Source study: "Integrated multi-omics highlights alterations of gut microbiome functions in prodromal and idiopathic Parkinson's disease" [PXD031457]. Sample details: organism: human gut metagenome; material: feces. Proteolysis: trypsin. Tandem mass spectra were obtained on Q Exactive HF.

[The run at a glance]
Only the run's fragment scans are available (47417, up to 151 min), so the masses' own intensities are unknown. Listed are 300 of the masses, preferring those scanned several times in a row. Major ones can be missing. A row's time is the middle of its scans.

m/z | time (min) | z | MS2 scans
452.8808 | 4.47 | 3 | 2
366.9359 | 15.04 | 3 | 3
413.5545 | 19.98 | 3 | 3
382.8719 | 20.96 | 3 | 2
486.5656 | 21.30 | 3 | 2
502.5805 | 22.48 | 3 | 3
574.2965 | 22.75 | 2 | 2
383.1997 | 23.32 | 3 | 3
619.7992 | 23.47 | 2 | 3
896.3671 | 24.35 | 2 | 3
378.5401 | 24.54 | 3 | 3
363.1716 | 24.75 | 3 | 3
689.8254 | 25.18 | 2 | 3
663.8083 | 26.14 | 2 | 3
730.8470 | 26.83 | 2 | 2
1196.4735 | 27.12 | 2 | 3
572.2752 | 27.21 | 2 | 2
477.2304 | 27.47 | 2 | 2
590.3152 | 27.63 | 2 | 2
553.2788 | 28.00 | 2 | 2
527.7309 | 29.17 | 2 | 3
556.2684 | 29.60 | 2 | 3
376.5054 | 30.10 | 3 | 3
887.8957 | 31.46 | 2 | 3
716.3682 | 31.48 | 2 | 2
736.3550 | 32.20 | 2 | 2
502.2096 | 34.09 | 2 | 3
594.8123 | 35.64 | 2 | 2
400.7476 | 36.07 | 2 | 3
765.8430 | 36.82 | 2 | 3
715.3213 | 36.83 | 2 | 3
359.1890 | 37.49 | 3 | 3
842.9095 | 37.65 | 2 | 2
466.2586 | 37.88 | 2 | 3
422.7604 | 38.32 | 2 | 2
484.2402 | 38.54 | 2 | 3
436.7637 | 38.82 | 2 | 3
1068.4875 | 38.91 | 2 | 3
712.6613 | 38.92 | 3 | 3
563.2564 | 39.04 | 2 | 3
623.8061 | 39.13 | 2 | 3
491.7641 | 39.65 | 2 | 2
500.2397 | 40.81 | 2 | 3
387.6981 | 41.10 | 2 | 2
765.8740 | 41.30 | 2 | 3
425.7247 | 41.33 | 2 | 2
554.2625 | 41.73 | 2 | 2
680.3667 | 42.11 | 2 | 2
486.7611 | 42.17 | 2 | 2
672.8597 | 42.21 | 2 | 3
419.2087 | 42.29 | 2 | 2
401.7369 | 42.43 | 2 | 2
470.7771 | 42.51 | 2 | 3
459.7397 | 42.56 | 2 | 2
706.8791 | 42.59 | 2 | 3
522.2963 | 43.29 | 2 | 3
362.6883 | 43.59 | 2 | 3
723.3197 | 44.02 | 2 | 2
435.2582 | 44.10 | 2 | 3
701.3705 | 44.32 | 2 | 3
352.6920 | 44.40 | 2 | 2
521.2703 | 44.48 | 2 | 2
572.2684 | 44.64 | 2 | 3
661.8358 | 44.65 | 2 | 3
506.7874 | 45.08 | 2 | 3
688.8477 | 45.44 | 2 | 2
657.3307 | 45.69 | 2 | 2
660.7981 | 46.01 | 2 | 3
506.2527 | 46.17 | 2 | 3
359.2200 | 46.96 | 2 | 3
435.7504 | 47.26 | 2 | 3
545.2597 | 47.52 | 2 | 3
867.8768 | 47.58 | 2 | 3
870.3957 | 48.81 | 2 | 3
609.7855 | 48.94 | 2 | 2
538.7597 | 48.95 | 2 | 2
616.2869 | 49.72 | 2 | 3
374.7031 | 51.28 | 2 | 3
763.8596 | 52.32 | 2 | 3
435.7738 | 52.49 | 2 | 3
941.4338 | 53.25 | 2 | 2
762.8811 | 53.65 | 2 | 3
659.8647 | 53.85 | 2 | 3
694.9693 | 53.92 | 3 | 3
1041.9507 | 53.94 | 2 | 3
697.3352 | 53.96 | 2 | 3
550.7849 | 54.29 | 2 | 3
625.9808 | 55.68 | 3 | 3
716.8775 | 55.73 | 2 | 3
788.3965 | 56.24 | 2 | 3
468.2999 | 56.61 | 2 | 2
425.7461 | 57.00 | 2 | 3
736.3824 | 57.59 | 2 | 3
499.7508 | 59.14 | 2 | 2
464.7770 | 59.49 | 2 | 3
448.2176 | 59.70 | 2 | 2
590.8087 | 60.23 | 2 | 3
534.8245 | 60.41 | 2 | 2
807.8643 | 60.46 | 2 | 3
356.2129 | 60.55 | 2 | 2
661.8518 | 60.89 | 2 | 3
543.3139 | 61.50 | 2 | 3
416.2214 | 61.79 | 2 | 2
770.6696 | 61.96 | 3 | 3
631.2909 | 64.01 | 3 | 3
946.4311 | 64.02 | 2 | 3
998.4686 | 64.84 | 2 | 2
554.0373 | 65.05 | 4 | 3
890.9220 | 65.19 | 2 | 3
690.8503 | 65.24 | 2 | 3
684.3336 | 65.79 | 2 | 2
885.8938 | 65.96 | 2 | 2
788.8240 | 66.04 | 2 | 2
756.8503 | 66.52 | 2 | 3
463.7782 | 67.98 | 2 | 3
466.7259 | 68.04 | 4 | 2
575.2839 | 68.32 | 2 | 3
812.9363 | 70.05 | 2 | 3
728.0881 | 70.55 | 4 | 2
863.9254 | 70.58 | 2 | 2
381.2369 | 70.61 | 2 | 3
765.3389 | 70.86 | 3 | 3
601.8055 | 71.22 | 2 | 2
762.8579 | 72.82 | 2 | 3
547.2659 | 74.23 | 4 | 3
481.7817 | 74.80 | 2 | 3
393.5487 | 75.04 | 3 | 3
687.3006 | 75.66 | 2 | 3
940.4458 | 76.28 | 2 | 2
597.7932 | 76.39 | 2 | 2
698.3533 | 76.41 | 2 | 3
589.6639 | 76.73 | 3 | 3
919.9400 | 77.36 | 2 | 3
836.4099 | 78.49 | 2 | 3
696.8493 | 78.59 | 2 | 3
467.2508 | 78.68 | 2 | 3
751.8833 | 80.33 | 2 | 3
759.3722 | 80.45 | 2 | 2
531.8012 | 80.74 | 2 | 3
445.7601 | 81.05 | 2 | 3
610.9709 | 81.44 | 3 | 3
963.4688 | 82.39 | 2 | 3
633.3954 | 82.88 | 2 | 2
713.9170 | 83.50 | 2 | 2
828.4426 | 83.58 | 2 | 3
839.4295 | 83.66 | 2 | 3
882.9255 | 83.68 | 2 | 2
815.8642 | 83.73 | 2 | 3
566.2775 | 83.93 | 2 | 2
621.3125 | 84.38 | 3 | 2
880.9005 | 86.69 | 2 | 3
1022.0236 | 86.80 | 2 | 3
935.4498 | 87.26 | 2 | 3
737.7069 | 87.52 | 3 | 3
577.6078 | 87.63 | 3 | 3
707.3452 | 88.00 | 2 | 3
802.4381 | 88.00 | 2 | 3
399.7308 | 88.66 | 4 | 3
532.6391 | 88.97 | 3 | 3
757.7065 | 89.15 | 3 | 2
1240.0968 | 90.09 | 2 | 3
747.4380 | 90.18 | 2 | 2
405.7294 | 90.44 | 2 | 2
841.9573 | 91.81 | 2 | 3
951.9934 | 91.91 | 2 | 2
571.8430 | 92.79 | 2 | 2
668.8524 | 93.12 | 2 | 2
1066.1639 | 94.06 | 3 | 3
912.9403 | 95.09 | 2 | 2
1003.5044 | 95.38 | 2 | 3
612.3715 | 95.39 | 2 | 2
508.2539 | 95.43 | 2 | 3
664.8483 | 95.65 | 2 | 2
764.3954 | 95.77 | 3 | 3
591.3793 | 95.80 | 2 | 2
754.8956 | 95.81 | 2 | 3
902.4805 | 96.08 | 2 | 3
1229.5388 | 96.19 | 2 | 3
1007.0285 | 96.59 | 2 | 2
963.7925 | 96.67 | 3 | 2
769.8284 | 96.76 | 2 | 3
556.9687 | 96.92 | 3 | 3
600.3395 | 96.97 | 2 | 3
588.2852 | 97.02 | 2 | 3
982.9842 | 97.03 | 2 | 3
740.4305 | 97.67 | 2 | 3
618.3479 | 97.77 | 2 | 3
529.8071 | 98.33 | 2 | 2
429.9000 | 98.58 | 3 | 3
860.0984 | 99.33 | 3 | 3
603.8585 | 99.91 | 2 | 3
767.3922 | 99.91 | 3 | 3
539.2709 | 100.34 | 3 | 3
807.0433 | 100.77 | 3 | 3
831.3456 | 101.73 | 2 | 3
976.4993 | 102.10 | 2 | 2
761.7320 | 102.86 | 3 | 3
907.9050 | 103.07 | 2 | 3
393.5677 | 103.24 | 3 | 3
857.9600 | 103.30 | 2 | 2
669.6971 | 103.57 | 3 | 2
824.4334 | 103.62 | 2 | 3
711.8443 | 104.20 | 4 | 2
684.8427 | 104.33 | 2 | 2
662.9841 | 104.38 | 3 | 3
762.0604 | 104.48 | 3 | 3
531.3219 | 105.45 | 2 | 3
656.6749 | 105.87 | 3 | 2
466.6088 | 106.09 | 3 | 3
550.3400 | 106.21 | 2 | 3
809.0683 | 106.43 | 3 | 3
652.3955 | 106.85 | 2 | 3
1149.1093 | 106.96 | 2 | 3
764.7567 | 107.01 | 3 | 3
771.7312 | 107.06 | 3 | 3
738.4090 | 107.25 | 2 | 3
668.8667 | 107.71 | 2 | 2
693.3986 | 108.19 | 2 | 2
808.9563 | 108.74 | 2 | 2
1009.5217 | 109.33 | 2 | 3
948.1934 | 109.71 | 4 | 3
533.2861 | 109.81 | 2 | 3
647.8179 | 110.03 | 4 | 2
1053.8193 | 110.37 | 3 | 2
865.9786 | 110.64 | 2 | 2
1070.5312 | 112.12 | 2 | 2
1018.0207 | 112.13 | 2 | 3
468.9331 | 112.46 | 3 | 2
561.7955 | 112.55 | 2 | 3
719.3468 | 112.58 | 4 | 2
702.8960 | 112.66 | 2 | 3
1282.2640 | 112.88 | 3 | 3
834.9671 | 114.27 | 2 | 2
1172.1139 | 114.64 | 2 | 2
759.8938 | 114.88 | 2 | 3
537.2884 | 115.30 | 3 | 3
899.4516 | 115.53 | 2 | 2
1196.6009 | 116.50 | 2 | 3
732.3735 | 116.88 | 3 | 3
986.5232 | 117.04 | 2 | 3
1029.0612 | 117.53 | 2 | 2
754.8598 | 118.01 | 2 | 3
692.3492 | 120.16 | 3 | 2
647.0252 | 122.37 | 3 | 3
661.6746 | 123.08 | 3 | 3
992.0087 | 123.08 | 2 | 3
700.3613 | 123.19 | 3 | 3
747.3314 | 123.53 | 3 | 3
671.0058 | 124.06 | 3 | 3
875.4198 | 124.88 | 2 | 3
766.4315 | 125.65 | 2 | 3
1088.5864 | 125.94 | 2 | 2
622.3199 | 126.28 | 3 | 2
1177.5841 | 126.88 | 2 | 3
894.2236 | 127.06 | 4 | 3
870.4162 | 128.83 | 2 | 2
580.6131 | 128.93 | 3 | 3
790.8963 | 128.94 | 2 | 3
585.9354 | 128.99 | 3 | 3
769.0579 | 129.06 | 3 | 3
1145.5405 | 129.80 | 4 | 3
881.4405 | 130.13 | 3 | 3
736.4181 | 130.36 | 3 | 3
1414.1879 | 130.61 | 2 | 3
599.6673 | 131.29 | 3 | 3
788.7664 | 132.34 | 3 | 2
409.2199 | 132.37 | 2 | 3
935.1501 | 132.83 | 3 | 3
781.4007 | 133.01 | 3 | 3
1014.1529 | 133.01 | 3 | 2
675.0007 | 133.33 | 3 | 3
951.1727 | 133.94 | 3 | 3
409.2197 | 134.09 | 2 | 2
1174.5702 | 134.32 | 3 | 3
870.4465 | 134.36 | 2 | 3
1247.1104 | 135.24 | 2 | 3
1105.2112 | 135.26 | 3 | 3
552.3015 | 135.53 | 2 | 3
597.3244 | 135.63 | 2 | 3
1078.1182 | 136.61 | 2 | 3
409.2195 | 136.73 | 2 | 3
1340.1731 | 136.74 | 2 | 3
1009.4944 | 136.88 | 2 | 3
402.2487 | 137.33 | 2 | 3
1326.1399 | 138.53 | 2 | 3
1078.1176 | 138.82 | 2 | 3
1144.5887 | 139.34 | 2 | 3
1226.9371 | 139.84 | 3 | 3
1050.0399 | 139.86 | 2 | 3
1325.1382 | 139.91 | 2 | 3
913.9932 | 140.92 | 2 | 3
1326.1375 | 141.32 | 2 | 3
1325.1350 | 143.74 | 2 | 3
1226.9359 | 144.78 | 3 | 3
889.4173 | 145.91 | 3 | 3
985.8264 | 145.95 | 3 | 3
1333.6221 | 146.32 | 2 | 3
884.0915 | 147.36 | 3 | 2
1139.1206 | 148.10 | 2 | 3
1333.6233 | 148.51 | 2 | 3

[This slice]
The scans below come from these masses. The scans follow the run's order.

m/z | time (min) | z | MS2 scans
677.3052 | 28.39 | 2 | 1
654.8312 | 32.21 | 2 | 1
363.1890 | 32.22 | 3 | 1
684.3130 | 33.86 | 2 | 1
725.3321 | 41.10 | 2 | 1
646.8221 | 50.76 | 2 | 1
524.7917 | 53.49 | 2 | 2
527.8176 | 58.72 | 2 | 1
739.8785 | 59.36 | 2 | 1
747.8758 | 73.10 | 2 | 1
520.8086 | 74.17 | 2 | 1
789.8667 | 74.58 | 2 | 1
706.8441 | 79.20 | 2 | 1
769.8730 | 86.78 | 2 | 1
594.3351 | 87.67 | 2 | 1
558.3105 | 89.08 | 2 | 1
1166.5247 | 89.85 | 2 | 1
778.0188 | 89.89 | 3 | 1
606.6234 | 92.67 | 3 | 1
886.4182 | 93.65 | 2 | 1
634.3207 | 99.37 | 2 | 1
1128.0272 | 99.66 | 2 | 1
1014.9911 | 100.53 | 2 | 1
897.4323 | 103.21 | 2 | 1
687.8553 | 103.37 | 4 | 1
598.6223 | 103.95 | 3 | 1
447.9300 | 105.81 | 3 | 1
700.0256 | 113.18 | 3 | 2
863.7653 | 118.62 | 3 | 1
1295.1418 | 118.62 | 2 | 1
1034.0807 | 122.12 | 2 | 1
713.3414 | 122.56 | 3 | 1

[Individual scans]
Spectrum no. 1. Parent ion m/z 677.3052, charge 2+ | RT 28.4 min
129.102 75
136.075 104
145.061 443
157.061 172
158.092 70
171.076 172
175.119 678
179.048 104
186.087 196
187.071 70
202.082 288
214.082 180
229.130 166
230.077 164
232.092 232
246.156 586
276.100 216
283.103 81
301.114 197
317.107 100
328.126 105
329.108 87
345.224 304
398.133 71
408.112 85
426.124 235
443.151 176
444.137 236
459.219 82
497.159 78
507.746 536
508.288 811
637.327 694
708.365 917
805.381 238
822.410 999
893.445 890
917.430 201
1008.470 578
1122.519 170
Annotation: 175.119 is y1 +R | 246.156 is y2 +A | 345.224 is y3 +V | 508.288 is y4 +Y | 637.327 is y5 +E | 708.365 is y6 +A | 822.410 is y7 +N | 893.445 is y8 +A | 1008.470 is y9 +D | 1122.519 is y10 +N | 145.061 is b2 +SG | 232.092 is b3 +S | 158.092 is y1-NH3 | 229.130 is y2-NH3 | 805.381 is y7-NH3 | 214.082 is b3-H2O | 328.126 is b4-H2O | 329.108 is b4-NH3 | 443.151 is b5-H2O | 444.137 is b5-NH3 | 186.087 is internal AN | 187.071 is internal DA | 202.082 is internal SN | 230.077 is internal ND | 301.114 is internal NDA | 317.107 is internal SND | 136.075 is imm. Y
Ranking:
#1 SGSNDANAEYVAR, 0.99

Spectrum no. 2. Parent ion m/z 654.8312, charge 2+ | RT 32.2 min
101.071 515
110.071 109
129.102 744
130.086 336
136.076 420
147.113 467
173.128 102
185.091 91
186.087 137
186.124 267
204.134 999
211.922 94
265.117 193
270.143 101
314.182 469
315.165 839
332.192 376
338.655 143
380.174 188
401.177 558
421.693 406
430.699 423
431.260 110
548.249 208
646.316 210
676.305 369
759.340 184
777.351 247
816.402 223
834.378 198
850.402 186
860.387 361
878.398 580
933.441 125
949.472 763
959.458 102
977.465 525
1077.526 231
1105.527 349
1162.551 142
Annotation: 147.113 is y1 +K | 204.134 is y2 +G | 332.192 is y3 +Q | 431.260 is y4 +V | 401.177 is b3 +RED | 548.249 is b4 +F | 676.305 is b5 +Q | 338.655 is b5^2+ | 777.351 is b6 +T | 878.398 is b7 +T | 977.465 is b8 +V | 1105.527 is b9 +Q | 1162.551 is b10 +G | 129.102 is y1-H2O | 130.086 is y1-NH3 | 186.124 is y2-H2O | 314.182 is y3-H2O | 315.165 is y3-NH3 | 759.340 is b6-H2O | 380.174 is b6-H2O^2+ | 860.387 is b7-H2O | 430.699 is b7-H2O^2+ | 959.458 is b8-H2O | 850.402 is a7 | 949.472 is a8 | 1077.526 is a9 | 646.316 is prec-NH3^2+ | 186.087 is internal QG | 101.071 is imm. Q
Ranking:
#1 REDFQTTVQGK, 0.99

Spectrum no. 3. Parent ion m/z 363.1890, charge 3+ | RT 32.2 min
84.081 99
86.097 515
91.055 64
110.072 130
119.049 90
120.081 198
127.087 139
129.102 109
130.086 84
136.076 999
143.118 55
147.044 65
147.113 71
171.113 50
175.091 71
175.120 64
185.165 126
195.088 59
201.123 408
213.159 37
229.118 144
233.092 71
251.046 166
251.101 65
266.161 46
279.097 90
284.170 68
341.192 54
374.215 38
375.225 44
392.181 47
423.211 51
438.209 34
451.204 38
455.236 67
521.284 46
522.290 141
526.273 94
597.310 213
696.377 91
Annotation: 147.113 is y1 +K | 284.170 is y2 +H | 341.192 is y3 +G | 455.236 is y4 +N | 526.273 is y5 +A | 597.310 is y6 +A | 696.377 is y7 +V | 279.097 is b2 +YD | 392.181 is b3 +I | 129.102 is y1-H2O | 130.086 is y1-NH3 | 266.161 is y2-H2O | 438.209 is y4-NH3 | 251.101 is a2 | 143.118 is internal VA-CO | 171.113 is internal VA | 185.165 is internal IV-CO | 195.088 is internal GH | 201.123 is internal DI-CO | 213.159 is internal IV | 229.118 is internal DI | 84.081 is imm. K-NH3 | 86.097 is imm. L/I | 110.072 is imm. H | 136.076 is imm. Y
Ranking:
#1 YDIVAANGHK, 0.99

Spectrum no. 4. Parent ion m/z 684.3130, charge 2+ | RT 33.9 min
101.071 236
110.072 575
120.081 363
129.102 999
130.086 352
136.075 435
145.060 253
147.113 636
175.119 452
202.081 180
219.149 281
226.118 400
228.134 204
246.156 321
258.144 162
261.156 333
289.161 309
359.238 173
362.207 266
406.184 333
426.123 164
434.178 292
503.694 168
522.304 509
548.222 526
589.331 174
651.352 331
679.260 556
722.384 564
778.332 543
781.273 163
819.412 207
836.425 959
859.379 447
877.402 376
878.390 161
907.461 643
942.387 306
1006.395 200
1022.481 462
Annotation: no assignments
Ranking: no peptide assigned

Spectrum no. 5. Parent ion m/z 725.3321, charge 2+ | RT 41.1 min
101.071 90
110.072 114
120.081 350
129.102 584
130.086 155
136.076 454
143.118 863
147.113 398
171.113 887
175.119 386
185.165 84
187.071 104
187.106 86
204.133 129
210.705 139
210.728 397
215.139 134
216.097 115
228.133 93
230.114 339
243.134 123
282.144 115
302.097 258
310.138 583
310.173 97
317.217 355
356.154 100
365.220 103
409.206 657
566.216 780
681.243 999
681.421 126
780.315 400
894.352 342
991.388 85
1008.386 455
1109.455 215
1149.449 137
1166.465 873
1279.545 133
Annotation: 175.119 is y1 +R | 566.216 is y4 +C(cam)C(cam)A | 681.243 is y5 +D | 780.315 is y6 +V | 894.352 is y7 +N | 1008.386 is y8 +N | 1109.455 is y9 +T | 1166.465 is y10 +G | 1279.545 is y11 +I | 171.113 is b2 +AV | 1149.449 is y10-NH3 | 143.118 is a2 | 216.097 is internal TN
Ranking:
#1 AVIGTNNVDC(cam)C(cam)AR, 0.99

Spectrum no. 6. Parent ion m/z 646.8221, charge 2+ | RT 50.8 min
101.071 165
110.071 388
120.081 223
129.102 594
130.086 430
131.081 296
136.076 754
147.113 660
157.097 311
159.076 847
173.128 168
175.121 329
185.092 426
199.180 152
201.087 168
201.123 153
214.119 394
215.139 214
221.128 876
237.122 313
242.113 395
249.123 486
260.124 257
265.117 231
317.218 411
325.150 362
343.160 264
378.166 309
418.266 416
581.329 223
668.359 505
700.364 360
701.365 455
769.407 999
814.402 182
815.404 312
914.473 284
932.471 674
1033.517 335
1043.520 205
Annotation: 175.121 is y1 +R | 700.364 is y6 | 814.402 is y7 +N | 249.123 is b2 +TF | 378.166 is b3 +E | 221.128 is a2 | 120.081 is imm. F | 701.365 is y6 13C | 815.404 is y7 13C
Ranking:
#1 TFEVNPTTPER with an M+2 precursor, 0.80

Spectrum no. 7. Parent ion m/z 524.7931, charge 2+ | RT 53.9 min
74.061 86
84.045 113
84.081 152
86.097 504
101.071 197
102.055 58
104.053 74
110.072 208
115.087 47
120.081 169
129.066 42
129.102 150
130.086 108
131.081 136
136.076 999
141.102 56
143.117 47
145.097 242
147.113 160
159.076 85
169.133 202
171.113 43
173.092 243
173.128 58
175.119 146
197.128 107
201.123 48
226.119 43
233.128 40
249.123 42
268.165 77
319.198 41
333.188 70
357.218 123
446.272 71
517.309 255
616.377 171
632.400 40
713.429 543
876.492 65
Annotation: 175.119 is y1 +R | 333.188 is y3 +GT | 446.272 is y4 +L | 517.309 is y5 +A | 616.377 is y6 +V | 713.429 is y7 +P | 357.218 is y7^2+ | 876.492 is y8 +Y | 173.092 is b2 +TA | 74.061 is a1 | 145.097 is a2 | 131.081 is internal GT-CO | 143.117 is internal VA-CO | 159.076 is internal GT | 169.133 is internal PV-CO | 171.113 is internal VA | 197.128 is internal PV | 268.165 is internal PVA | 86.097 is imm. L/I | 136.076 is imm. Y
Ranking:
#1 TAYPVALGTR, 0.99

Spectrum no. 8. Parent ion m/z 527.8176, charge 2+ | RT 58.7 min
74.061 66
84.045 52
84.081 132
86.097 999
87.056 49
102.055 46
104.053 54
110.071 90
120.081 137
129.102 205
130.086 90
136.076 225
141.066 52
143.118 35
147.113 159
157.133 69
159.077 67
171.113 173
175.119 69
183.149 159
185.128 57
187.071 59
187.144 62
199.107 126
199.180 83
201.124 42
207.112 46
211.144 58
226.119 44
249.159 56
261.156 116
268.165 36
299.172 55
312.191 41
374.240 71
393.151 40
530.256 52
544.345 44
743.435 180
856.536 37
Annotation: 147.113 is y1 +K | 261.156 is y2 +N | 374.240 is y3 +L | 544.345 is y5 +GL | 743.435 is y7 +AQ | 199.107 is b2 +TP | 312.191 is b3 +I | 129.102 is y1-H2O | 130.086 is y1-NH3 | 74.061 is a1 | 171.113 is a2 | 157.133 is internal IA-CO | 183.149 is internal PI-CO | 185.128 is internal IA | 211.144 is internal PI | 299.172 is internal QGL | 84.045 is imm. Q-NH3 | 84.081 is imm. K-NH3 | 86.097 is imm. L/I | 87.056 is imm. N
Ranking:
#1 TPIAQGLLNK, 0.99

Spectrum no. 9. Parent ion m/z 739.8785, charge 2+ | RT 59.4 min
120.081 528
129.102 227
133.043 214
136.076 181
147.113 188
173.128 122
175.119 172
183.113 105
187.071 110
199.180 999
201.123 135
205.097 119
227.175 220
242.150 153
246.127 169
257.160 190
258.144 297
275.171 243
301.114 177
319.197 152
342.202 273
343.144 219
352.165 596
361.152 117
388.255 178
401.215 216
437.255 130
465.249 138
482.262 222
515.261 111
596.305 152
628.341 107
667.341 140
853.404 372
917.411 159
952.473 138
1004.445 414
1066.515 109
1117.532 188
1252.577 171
Annotation: 147.113 is y1 +K | 319.197 is y3 +TA | 482.262 is y4 +Y | 596.305 is y5 +N | 667.341 is y6 +A | 853.404 is y8 +DA | 952.473 is y9 +V | 1066.515 is y10 +N | 1252.577 is y12 +DA | 227.175 is b2 +LI | 342.202 is b3 +D | 129.102 is y1-H2O | 201.123 is y2-NH3 | 199.180 is a2 | 301.114 is internal DAN | 136.076 is imm. Y
Ranking:
#1 LIDANVDAANYTAK, 0.99
Further peaks fit a co-eluting peptide: VTC(cam)LSC(cam)ELNPER, charge 2, m/z 739.34; its peaks: 175.119 is y1 | 361.152 is b3 | 401.215 is y3 | 515.261 is y4 | 628.341 is y5 | 917.411 is y7 | 1004.445 is y8 | 1117.532 is y9

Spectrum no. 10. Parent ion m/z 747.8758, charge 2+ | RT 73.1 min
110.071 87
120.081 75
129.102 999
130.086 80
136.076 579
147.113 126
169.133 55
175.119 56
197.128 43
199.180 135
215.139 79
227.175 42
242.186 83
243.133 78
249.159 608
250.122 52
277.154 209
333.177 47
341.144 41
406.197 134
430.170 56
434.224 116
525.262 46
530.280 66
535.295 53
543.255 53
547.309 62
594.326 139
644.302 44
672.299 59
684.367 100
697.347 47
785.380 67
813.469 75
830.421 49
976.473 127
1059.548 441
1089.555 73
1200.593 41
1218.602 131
Annotation: 147.113 is y1 +K | 333.177 is y3 +GE | 434.224 is y4 +T | 547.309 is y5 +I | 684.367 is y6 +H | 976.473 is y8 +YE | 1089.555 is y9 +L | 1218.602 is y10 +E | 277.154 is b2 +YI | 406.197 is b3 +E | 129.102 is y1-H2O | 130.086 is y1-NH3 | 530.280 is y5-NH3 | 1200.593 is y10-H2O | 249.159 is a2 | 197.128 is internal IT-H2O | 215.139 is internal IT | 243.133 is internal IE | 430.170 is internal YEH | 543.255 is internal LYEH | 110.071 is imm. H | 136.076 is imm. Y
Ranking:
#1 YIELYEHITGEK, 0.99

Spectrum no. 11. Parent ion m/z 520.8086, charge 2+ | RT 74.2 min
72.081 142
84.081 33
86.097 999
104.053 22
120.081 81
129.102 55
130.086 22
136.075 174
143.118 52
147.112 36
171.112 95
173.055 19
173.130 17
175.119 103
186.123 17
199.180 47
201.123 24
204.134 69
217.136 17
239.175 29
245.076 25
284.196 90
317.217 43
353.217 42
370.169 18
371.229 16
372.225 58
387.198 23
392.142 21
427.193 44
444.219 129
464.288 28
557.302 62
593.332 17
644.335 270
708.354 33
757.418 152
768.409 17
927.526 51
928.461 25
Annotation: 175.119 is y1 +R | 387.198 is y3 +PD | 444.219 is y4 +G | 557.302 is y5 +I | 644.335 is y6 +S | 757.418 is y7 +I | 927.526 is y9 +GI | 171.112 is b2 +IG | 284.196 is b3 +I | 370.169 is y3-NH3 | 427.193 is y4-NH3 | 143.118 is a2 | 173.130 is internal IS-CO | 201.123 is internal IS | 371.229 is internal GIIS | 86.097 is imm. L/I
Ranking:
#1 IGIISIGPDR, 0.99
Further peaks fit a co-eluting peptide: LGYDEFLGK, charge 2, m/z 521.27; its peaks: 147.112 is y1 | 204.134 is y2 | 317.217 is y3 | 464.288 is y4 | 593.332 is y5 | 708.354 is y6

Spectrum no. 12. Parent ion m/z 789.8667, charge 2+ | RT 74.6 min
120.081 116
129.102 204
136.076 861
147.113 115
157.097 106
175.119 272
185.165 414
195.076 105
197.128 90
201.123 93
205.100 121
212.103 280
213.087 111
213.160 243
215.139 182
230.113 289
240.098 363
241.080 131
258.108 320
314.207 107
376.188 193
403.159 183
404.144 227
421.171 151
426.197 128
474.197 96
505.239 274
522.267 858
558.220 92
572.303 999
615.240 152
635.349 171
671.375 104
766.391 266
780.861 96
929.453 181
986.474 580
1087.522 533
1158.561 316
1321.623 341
Annotation: 175.119 is y1 +R | 522.267 is y4 +PSY | 635.349 is y5 +I | 766.391 is y6 +M | 929.453 is y7 +Y | 986.474 is y8 +G | 1087.522 is y9 +T | 1158.561 is y10 +A | 1321.623 is y11 +Y | 258.108 is b2 +QE | 421.171 is b3 +Y | 505.239 is y4-NH3 | 240.098 is b2-H2O | 241.080 is b2-NH3 | 403.159 is b3-H2O | 404.144 is b3-NH3 | 474.197 is b4-H2O | 230.113 is a2 | 780.861 is prec-H2O^2+ | 136.076 is imm. Y
Ranking:
#1 QEYATGYMIPSYR, 0.99

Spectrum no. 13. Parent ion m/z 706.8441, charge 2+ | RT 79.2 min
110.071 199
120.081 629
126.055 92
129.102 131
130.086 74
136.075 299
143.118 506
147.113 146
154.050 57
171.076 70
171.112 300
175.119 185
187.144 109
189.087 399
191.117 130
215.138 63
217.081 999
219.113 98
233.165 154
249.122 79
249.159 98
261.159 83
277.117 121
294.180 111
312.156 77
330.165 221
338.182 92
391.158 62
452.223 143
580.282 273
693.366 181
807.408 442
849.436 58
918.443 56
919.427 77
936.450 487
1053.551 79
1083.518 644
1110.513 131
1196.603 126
Annotation: no assignments
Ranking: none found

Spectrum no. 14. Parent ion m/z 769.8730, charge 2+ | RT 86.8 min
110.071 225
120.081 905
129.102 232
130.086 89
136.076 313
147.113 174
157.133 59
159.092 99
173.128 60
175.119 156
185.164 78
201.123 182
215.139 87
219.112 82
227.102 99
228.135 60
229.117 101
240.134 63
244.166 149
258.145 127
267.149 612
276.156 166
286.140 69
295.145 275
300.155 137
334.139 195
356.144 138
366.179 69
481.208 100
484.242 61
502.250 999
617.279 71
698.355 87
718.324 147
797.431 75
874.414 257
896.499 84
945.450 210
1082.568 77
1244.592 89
Annotation: 147.113 is y1 +K | 276.156 is y2 +E | 502.250 is y4 +PE | 617.279 is y5 +D | 718.324 is y6 +T | 874.414 is y8 +GV | 945.450 is y9 +A | 1244.592 is y12 +ADL | 295.145 is b2 +FF | 366.179 is b3 +A | 481.208 is b4 +D | 129.102 is y1-H2O | 130.086 is y1-NH3 | 258.145 is y2-H2O | 484.242 is y4-H2O | 267.149 is a2 | 173.128 is internal VT-CO | 201.123 is internal VT | 219.112 is internal FA | 227.102 is internal PE | 228.135 is internal AGV | 229.117 is internal DL | 300.155 is internal ADL | 334.139 is internal FAD | 356.144 is internal PEE | 120.081 is imm. F
Ranking:
#1 FFADLAGVTDPEEK, 0.99

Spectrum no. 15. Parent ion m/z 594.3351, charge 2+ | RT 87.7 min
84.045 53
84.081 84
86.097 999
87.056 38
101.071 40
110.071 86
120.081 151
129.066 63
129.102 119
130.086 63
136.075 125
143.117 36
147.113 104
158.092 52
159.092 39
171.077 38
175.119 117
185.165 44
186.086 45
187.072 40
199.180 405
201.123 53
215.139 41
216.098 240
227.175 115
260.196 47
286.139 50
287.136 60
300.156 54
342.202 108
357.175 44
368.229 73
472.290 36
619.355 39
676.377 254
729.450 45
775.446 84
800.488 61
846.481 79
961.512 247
Annotation: 147.113 is y1 +K | 260.196 is y2 +L | 729.450 is y6 | 800.488 is y7 +A | 216.098 is b2 +TN | 287.136 is b3 +A | 129.102 is y1-H2O | 130.086 is y1-NH3 | 357.175 is internal LEN | 84.045 is imm. E-H2O | 84.081 is imm. K-NH3 | 86.097 is imm. L/I | 87.056 is imm. N
Ranking:
#1 TNATALENLLK, 0.99

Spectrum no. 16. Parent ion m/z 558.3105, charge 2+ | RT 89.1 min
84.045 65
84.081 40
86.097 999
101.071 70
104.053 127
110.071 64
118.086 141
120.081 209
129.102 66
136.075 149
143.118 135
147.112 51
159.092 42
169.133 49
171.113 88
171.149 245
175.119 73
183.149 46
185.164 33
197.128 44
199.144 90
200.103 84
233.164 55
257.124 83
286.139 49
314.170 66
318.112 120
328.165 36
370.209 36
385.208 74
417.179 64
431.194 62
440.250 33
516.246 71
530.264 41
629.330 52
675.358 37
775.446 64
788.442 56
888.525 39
Annotation: 118.086 is y1 +V | 199.144 is b2 +VV | 314.170 is b3 +D | 385.208 is b4 +A | 516.246 is b5 +M | 629.330 is b6 +I | 171.149 is a2 | 143.118 is internal GI-CO | 171.113 is internal GI | 200.103 is internal AQ | 257.124 is internal AQG | 286.139 is internal VDA | 318.112 is internal DAM | 370.209 is internal IAQG | 417.179 is internal VDAM | 431.194 is internal DAMI | 84.045 is imm. Q-NH3 | 86.097 is imm. L/I | 101.071 is imm. Q | 104.053 is imm. M
Ranking:
#1 VVDAMIAQGIV, 0.99

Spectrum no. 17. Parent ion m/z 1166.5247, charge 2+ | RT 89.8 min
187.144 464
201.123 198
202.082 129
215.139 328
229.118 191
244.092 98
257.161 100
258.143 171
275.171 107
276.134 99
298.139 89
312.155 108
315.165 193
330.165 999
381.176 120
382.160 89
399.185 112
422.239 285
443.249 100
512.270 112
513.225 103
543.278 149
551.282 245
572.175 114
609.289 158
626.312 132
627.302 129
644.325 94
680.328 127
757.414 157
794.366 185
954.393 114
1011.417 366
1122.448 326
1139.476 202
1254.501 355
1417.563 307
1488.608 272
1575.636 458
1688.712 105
Annotation: 275.171 is y2 +QK | 422.239 is y3 +F | 551.282 is y4 +E | 680.328 is y5 +E | 794.366 is y6 +N | 954.393 is y7 +C(cam) | 1011.417 is y8 +G | 1139.476 is y9 +Q | 1254.501 is y10 +D | 1417.563 is y11 +Y | 1488.608 is y12 +A | 1575.636 is y13 +S | 1688.712 is y14 +L | 215.139 is b2 +TL | 330.165 is b3 +D | 443.249 is b4 +L | 644.325 is b6 +SN | 757.414 is b7 +L | 257.161 is y2-H2O | 258.143 is y2-NH3 | 1122.448 is y9-NH3 | 312.155 is b3-H2O | 512.270 is b5-H2O | 626.312 is b6-H2O | 627.302 is b6-NH3 | 187.144 is a2 | 201.123 is internal LS | 202.082 is internal SN | 229.118 is internal LD | 244.092 is internal DQ | 276.134 is internal FQ | 315.165 is internal LSN
Ranking:
#1 TLDLSNLSAYDQGC(cam)NEEFQK, 0.50
#2 TLDLSNISAYDQGC(cam)NEEFQK, 0.50

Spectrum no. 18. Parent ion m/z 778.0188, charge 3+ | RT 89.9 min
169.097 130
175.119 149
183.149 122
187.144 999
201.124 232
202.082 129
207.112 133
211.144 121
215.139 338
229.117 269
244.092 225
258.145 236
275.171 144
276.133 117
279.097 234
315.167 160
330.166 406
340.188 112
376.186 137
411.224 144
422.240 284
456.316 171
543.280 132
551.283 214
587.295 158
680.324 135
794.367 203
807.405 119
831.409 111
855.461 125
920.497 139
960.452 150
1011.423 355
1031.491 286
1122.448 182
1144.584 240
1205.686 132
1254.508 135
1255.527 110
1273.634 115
Annotation: 275.171 is y2 +QK | 422.240 is y3 +F | 551.283 is y4 +E | 680.324 is y5 +E | 794.367 is y6 +N | 1011.423 is y8 +GC(cam) | 1254.508 is y10 +DQ | 215.139 is b2 +TL | 330.166 is b3 +D | 258.145 is y2-NH3 | 1122.448 is y9-NH3 | 187.144 is a2 | 201.124 is internal LS | 202.082 is internal SN | 229.117 is internal LD | 244.092 is internal DQ | 276.133 is internal FQ | 279.097 is internal YD | 315.167 is internal LSN
Ranking:
#1 TLDLSNLSAYDQGC(cam)NEEFQK, 0.45
#2 TLDLSNISAYDQGC(cam)NEEFQK, 0.45

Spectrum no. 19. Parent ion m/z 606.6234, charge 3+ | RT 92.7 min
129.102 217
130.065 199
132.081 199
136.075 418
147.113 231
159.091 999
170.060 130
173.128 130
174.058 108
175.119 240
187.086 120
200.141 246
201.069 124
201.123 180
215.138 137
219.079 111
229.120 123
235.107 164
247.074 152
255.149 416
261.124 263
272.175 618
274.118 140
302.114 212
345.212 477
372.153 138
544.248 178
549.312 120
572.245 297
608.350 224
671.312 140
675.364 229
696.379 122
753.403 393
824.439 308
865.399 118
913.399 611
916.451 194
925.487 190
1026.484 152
Annotation: 147.113 is y1 +K | 345.212 is y3 +PT | 916.451 is y8 | 247.074 is b2 +MD | 129.102 is y1-H2O | 219.079 is a2 | 136.075 is imm. Y | 159.091 is imm. W
Ranking:
#1 MDWLEQVGYDHVPTK, 0.90

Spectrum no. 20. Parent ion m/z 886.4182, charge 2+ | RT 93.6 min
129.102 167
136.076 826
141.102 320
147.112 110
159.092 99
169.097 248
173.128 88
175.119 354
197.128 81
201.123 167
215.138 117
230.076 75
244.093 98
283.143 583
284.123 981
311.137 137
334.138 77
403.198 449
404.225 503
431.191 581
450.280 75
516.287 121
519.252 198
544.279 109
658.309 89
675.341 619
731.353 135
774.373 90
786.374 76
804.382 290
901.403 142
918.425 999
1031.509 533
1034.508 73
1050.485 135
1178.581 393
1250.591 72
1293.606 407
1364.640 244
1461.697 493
Annotation: 175.119 is y1 +R | 404.225 is y3 +QT | 519.252 is y4 +D | 675.341 is y6 +GV | 804.382 is y7 +E | 918.425 is y8 +N | 1031.509 is y9 +I | 1178.581 is y10 +F | 1293.606 is y11 +D | 1364.640 is y12 +A | 1461.697 is y13 +P | 731.353 is y13^2+ | 311.137 is b2 +FY | 658.309 is y6-NH3 | 786.374 is y7-H2O | 901.403 is y8-NH3 | 283.143 is a2 | 141.102 is internal PA-CO | 169.097 is internal PA | 244.093 is internal NE | 284.123 is internal PAD | 334.138 is internal ADF | 431.191 is internal PADF | 544.279 is internal PADFI | 136.076 is imm. Y
Ranking:
#1 FYPADFINEGVDQTR, 0.99

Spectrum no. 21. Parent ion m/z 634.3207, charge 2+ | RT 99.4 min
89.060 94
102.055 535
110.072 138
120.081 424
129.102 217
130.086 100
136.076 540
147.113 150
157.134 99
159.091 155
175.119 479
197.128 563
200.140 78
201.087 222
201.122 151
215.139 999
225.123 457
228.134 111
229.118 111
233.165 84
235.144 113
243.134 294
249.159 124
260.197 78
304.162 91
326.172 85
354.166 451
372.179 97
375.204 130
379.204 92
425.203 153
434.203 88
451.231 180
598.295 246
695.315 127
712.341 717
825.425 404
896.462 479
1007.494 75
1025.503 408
Annotation: 175.119 is y1 +R | 304.162 is y2 +E | 451.231 is y3 +F | 598.295 is y4 +F | 712.341 is y5 +N | 825.425 is y6 +I | 896.462 is y7 +A | 1025.503 is y8 +E | 243.134 is b2 +EL | 372.179 is b3 +E | 434.203 is y3-NH3 | 695.315 is y5-NH3 | 1007.494 is y8-H2O | 225.123 is b2-H2O | 354.166 is b3-H2O | 425.203 is b4-H2O | 102.055 is a1 | 215.139 is a2 | 200.140 is internal IN-CO | 201.087 is internal EA | 228.134 is internal IN | 375.204 is internal INF | 120.081 is imm. F
Ranking:
#1 ELEAINFFER, 0.99

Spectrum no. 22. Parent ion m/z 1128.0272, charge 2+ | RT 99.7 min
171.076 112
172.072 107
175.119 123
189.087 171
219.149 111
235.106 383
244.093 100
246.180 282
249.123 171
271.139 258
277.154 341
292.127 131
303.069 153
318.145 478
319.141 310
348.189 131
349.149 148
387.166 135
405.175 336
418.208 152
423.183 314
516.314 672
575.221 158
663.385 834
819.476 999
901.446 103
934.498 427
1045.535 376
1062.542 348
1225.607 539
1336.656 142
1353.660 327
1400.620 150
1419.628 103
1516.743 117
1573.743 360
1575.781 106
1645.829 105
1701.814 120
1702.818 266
Annotation: 246.180 is y2 +VK | 516.314 is y5 +GNV | 663.385 is y6 +F | 819.476 is y8 +GV | 934.498 is y9 +D | 1062.542 is y10 +Q | 1225.607 is y11 +Y | 1353.660 is y12 +Q | 1516.743 is y13 +Y | 1573.743 is y14 +G | 1701.814 is y16 +GA | 189.087 is b2 +ST | 423.183 is b4 +FS | 1045.535 is y10-NH3 | 1336.656 is y12-NH3 | 171.076 is b2-H2O | 318.145 is b3-H2O | 405.175 is b4-H2O | 172.072 is internal GN | 235.106 is internal FS | 244.093 is internal QD | 249.123 is internal TF | 271.139 is internal GNV | 292.127 is internal YQ | 319.141 is internal FGN | 349.149 is internal GYQ | 418.208 is internal VFGN
Ranking:
#1 STFSMGAGYQYQDGVFGNVVK, 0.99

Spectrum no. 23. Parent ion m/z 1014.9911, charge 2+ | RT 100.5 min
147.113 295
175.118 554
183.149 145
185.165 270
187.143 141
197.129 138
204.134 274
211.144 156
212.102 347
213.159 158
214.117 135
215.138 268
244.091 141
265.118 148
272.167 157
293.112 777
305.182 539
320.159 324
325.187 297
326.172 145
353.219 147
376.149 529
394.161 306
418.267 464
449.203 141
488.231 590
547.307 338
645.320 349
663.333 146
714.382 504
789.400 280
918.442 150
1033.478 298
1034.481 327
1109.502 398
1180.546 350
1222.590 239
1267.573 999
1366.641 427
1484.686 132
Annotation: 147.113 is y1 +K | 204.134 is y2 +G | 305.182 is y3 +T | 418.267 is y4 +L | 547.307 is y5 +E | 789.400 is y7 +NQ | 918.442 is y8 +E | 1033.478 is y9 +D | 1180.546 is y10 +F | 1267.573 is y11 +S | 1366.641 is y12 +V | 320.159 is b3 +GVY | 449.203 is b4 +E | 663.333 is b6 +TL | 645.320 is b6-H2O | 185.165 is internal LV-CO | 187.143 is internal TL-CO | 197.129 is internal TL-H2O | 213.159 is internal LV | 215.138 is internal TL | 244.091 is internal EN | 265.118 is internal YE-CO | 293.112 is internal YE | 376.149 is internal YET-H2O | 394.161 is internal YET | 1034.481 is y9 13C
Ranking:
#1 GVYETLVSFDENQELTGK, 0.99

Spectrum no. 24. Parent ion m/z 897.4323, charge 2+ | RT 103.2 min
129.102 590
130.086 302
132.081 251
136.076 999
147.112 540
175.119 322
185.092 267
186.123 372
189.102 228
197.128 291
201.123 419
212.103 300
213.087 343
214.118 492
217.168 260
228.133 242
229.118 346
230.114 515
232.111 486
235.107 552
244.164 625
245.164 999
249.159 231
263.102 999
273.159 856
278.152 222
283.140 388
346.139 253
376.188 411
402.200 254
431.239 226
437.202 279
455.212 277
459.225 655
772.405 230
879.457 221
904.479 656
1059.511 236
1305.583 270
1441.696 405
Annotation: 147.112 is y1 +K | 431.239 is y3 +HF | 1059.511 is y10 | 1305.583 is y12 +DM | 263.102 is b2 +DF | 376.188 is b3 +L | 129.102 is y1-H2O | 130.086 is y1-NH3 | 235.107 is a2
Ranking:
#1 DFLLDMSDAGAQVHFK, 0.90

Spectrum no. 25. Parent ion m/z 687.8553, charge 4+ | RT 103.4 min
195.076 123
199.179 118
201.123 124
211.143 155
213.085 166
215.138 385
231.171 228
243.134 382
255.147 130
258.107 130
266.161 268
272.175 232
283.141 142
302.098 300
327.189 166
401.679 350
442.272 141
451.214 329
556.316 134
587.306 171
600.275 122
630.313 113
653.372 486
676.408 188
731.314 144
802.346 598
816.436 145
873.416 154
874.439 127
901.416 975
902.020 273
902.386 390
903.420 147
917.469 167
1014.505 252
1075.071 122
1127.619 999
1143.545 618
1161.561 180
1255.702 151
Annotation: 272.175 is y2 +PR | 442.272 is y4 +IG | 556.316 is y5 +N | 653.372 is y6 +P | 327.189 is y6^2+ | 816.436 is y7 +Y | 917.469 is y8 +T | 1127.619 is y10 +PL | 1255.702 is y11 +K | 902.020 is y16^2+ | 302.098 is b3 +DGE | 255.147 is y2-NH3 | 676.408 is internal PLSIHK
Ranking:
#1 DGEWIETDPLSIHKPLTYPNIGPR, 0.90

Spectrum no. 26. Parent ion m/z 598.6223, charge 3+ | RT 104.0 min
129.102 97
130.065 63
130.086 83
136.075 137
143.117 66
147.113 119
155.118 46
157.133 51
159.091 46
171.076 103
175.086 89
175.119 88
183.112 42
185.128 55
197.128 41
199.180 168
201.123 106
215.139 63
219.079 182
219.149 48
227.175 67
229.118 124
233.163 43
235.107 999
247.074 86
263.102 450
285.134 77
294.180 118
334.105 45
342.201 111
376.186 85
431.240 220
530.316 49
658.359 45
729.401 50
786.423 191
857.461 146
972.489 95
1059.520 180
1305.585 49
Same neutral mass as scan 24, at another charge. Shared peaks include scan 24's b2, b3, y1, y3, y10 and y12.
Annotation: 147.113 is y1 +K | 294.180 is y2 +F | 431.240 is y3 +H | 729.401 is y6 +AQV | 786.423 is y7 +G | 857.461 is y8 +A | 972.489 is y9 +D | 1059.520 is y10 +S | 1305.585 is y12 +DM | 263.102 is b2 +DF | 376.186 is b3 +L | 129.102 is y1-H2O | 130.086 is y1-NH3 | 235.107 is a2 | 199.180 is internal LL-CO | 201.123 is internal LD-CO | 219.079 is internal MS | 227.175 is internal LL | 229.118 is internal LD | 247.074 is internal DM | 285.134 is internal HF | 334.105 is internal DMS | 342.201 is internal LLD
Ranking:
#1 DFLLDMSDAGAQVHFK, 0.99

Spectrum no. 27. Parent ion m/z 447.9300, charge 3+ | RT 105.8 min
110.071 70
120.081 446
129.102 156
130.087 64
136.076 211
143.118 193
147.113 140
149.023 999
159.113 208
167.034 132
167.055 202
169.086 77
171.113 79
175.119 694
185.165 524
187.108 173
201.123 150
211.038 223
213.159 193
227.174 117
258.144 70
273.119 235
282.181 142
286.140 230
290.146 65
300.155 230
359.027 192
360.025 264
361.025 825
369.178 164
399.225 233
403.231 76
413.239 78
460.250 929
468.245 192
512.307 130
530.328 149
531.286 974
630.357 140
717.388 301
Annotation: 175.119 is y1 +R | 290.146 is y2 +D | 403.231 is y3 +I | 460.250 is y4 +G | 531.286 is y5 +A | 630.357 is y6 +V | 717.388 is y7 +S | 213.159 is b2 +LV | 399.225 is b4 +AD | 512.307 is b5 +L | 273.119 is y2-NH3 | 185.165 is a2 | 143.118 is internal VA-CO | 159.113 is internal SV-CO | 171.113 is internal VA | 187.108 is internal SV | 201.123 is internal LS | 227.174 is internal LL | 258.144 is internal SVA | 286.140 is internal VAD | 300.155 is internal ADL | 413.239 is internal ADLL
Ranking:
#1 LVADLLSVAGIDR, 0.99

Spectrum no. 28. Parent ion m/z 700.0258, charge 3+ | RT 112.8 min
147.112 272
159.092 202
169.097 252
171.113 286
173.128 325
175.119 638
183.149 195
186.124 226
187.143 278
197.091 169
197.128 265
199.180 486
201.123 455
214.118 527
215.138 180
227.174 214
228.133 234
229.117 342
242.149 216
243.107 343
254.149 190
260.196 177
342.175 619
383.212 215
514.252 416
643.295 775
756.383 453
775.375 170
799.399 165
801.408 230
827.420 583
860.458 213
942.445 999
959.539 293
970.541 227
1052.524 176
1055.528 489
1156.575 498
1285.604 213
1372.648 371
Annotation: 175.119 is y1 +R | 383.212 is y3 +AH | 514.252 is y4 +M | 643.295 is y5 +E | 756.383 is y6 +I | 827.420 is y7 +A | 942.445 is y8 +D | 1055.528 is y9 +L | 1156.575 is y10 +T | 1285.604 is y11 +E | 214.118 is b2 +VN | 342.175 is b3 +Q | 197.091 is b2-NH3 | 186.124 is a2 | 171.113 is internal IG | 173.128 is internal SL-CO | 187.143 is internal LT-CO | 197.128 is internal LT-H2O | 201.123 is internal SL | 215.138 is internal LT | 229.117 is internal LD | 242.149 is internal QI | 243.107 is internal NQ
Ranking:
#1 VNQIGSLTETLDAIEMAHR, 0.99

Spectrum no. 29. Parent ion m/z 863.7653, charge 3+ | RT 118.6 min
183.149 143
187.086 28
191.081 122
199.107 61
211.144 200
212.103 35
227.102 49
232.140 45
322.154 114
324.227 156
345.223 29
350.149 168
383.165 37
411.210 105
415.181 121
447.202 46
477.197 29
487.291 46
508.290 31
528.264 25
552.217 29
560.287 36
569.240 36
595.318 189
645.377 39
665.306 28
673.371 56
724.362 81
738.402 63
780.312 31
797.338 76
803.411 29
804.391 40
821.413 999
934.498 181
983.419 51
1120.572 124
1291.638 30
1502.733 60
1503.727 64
Annotation: 232.140 is y2 +GR | 345.223 is y3 +I | 508.290 is y4 +Y | 595.318 is y5 +S | 724.362 is y6 +E | 821.413 is y7 +P | 411.210 is y7^2+ | 934.498 is y8 +L | 1120.572 is y9 +W | 1291.638 is y11 +GN | 1502.733 is y13 +PN | 350.149 is b2 +YW | 447.202 is b3 +P | 560.287 is b4 +I | 673.371 is b5 +L | 804.391 is y7-NH3 | 322.154 is a2 | 645.377 is a5 | 183.149 is internal PI-CO | 199.107 is internal PT | 211.144 is internal PI | 212.103 is internal PN | 227.102 is internal PE | 324.227 is internal PIL | 383.165 is internal PNGN | 415.181 is internal PTTD | 477.197 is internal PESY | 1503.727 is y13 13C
Ranking:
#1 YWPILPTTDPNGNWLPESYIGR, 0.50
#2 YWPIIPTTDPNGNWLPESYIGR, 0.50

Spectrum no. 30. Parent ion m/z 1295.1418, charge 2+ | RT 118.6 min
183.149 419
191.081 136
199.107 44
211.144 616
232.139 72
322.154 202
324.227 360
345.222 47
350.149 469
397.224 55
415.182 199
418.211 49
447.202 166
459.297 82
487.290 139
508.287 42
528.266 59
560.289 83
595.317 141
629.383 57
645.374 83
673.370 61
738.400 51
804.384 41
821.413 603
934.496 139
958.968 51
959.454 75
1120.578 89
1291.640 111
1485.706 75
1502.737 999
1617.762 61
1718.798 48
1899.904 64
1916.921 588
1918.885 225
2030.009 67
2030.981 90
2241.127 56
Annotation: 232.139 is y2 +GR | 345.222 is y3 +I | 508.287 is y4 +Y | 595.317 is y5 +S | 821.413 is y7 +PE | 934.496 is y8 +L | 1120.578 is y9 +W | 1291.640 is y11 +GN | 1502.737 is y13 +PN | 1617.762 is y14 +D | 1718.798 is y15 +T | 1916.921 is y17 +PT | 2030.009 is y18 +L | 350.149 is b2 +YW | 447.202 is b3 +P | 560.289 is b4 +I | 673.370 is b5 +L | 804.384 is y7-NH3 | 1485.706 is y13-NH3 | 322.154 is a2 | 645.374 is a5 | 183.149 is internal PI-CO | 199.107 is internal PT | 211.144 is internal PI | 324.227 is internal PIL | 397.224 is internal WPI | 415.182 is internal PTTD
Ranking:
#1 YWPILPTTDPNGNWLPESYIGR, 0.50
#2 YWPIIPTTDPNGNWLPESYIGR, 0.50

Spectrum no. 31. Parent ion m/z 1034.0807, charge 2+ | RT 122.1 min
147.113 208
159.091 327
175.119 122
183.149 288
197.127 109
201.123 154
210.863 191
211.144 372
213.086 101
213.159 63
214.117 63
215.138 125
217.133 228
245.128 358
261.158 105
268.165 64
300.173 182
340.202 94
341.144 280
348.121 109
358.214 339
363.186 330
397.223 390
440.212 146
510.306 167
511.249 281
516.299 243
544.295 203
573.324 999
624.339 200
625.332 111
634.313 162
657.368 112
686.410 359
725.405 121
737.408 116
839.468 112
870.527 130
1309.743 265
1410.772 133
Annotation: 147.113 is y1 +K | 363.186 is y3 +SE | 573.324 is y5 +PI | 686.410 is y6 +L | 870.527 is y8 +AI | 1309.743 is y12 | 1410.772 is y13 +T | 245.128 is b2 +FP | 358.214 is b3 +L | 544.295 is b4 +W | 657.368 is b5 +L | 340.202 is b3-H2O | 217.133 is a2 | 516.299 is a4 | 183.149 is internal PL-CO | 197.127 is internal LT-H2O | 201.123 is internal IS | 211.144 is internal PL | 213.086 is internal PD | 215.138 is internal LT | 341.144 is internal PDQ | 397.223 is internal PLW | 440.212 is internal PDQV | 510.306 is internal PLWL | 511.249 is internal PDQVA | 624.339 is internal PDQVAI | 159.091 is imm. W
Ranking:
#1 FPLWLTPDQVAILPISEK, 0.99

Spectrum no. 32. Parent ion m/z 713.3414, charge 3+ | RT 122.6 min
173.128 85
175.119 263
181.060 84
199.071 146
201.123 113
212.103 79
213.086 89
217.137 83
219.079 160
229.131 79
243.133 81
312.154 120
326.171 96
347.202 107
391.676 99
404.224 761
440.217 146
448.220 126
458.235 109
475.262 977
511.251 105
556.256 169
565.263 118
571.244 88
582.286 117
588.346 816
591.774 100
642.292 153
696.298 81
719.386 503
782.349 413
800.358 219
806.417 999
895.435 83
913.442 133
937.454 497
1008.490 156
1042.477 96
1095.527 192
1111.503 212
Annotation: 175.119 is y1 +R | 347.202 is y3 +TA | 404.224 is y4 +G | 475.262 is y5 +A | 588.346 is y6 +I | 719.386 is y7 +M | 806.417 is y8 +S | 937.454 is y9 +M | 1008.490 is y10 +A | 1095.527 is y11 +S | 642.292 is b6 | 800.358 is b8 +AS | 913.442 is b9 +L | 1042.477 is b10 +E | 229.131 is y2-NH3 | 458.235 is y5-NH3 | 696.298 is b7-NH3 | 782.349 is b8-H2O | 895.435 is b9-H2O | 1111.503 is b11-H2O | 173.128 is internal SL-CO | 201.123 is internal SL | 213.086 is internal PD | 219.079 is internal MS | 243.133 is internal LE | 326.171 is internal PDL | 511.251 is internal PDLNA | 582.286 is internal PDLNAA
Ranking:
#1 MPDLNAASLESAMSMIAGTAR with an M+1 precursor, 0.99

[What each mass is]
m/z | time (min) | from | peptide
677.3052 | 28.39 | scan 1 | SGSNDANAEYVAR
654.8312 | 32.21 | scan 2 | REDFQTTVQGK
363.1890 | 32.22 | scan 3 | YDIVAANGHK
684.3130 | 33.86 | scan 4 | not assigned
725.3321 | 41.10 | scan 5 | AVIGTNNVDC(cam)C(cam)AR
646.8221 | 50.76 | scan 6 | TFEVNPTTPER with an M+2 precursor (uncertain)
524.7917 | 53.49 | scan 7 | TAYPVALGTR
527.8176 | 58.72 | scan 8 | TPIAQGLLNK
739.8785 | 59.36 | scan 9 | LIDANVDAANYTAK
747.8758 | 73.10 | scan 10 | YIELYEHITGEK
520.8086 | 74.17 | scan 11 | IGIISIGPDR
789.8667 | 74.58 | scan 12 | QEYATGYMIPSYR
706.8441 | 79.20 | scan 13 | not assigned
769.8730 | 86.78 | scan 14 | FFADLAGVTDPEEK
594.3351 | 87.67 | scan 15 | TNATALENLLK
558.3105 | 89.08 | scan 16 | VVDAMIAQGIV
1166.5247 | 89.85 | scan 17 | TLDLSNLSAYDQGC(cam)NEEFQK (I or L uncertain)
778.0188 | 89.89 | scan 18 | TLDLSNLSAYDQGC(cam)NEEFQK (I or L uncertain)
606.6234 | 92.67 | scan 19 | MDWLEQVGYDHVPTK
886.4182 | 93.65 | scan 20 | FYPADFINEGVDQTR
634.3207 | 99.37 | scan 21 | ELEAINFFER
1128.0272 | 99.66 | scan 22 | STFSMGAGYQYQDGVFGNVVK
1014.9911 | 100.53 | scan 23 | GVYETLVSFDENQELTGK
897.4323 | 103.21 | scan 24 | DFLLDMSDAGAQVHFK
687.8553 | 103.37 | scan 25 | DGEWIETDPLSIHKPLTYPNIGPR
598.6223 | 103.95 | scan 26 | DFLLDMSDAGAQVHFK
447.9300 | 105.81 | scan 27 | LVADLLSVAGIDR
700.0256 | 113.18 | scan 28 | VNQIGSLTETLDAIEMAHR
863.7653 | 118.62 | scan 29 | YWPILPTTDPNGNWLPESYIGR (I or L uncertain)
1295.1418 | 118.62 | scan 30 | YWPILPTTDPNGNWLPESYIGR (I or L uncertain)
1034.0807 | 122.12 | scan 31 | FPLWLTPDQVAILPISEK
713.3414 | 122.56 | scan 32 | MPDLNAASLESAMSMIAGTAR with an M+1 precursor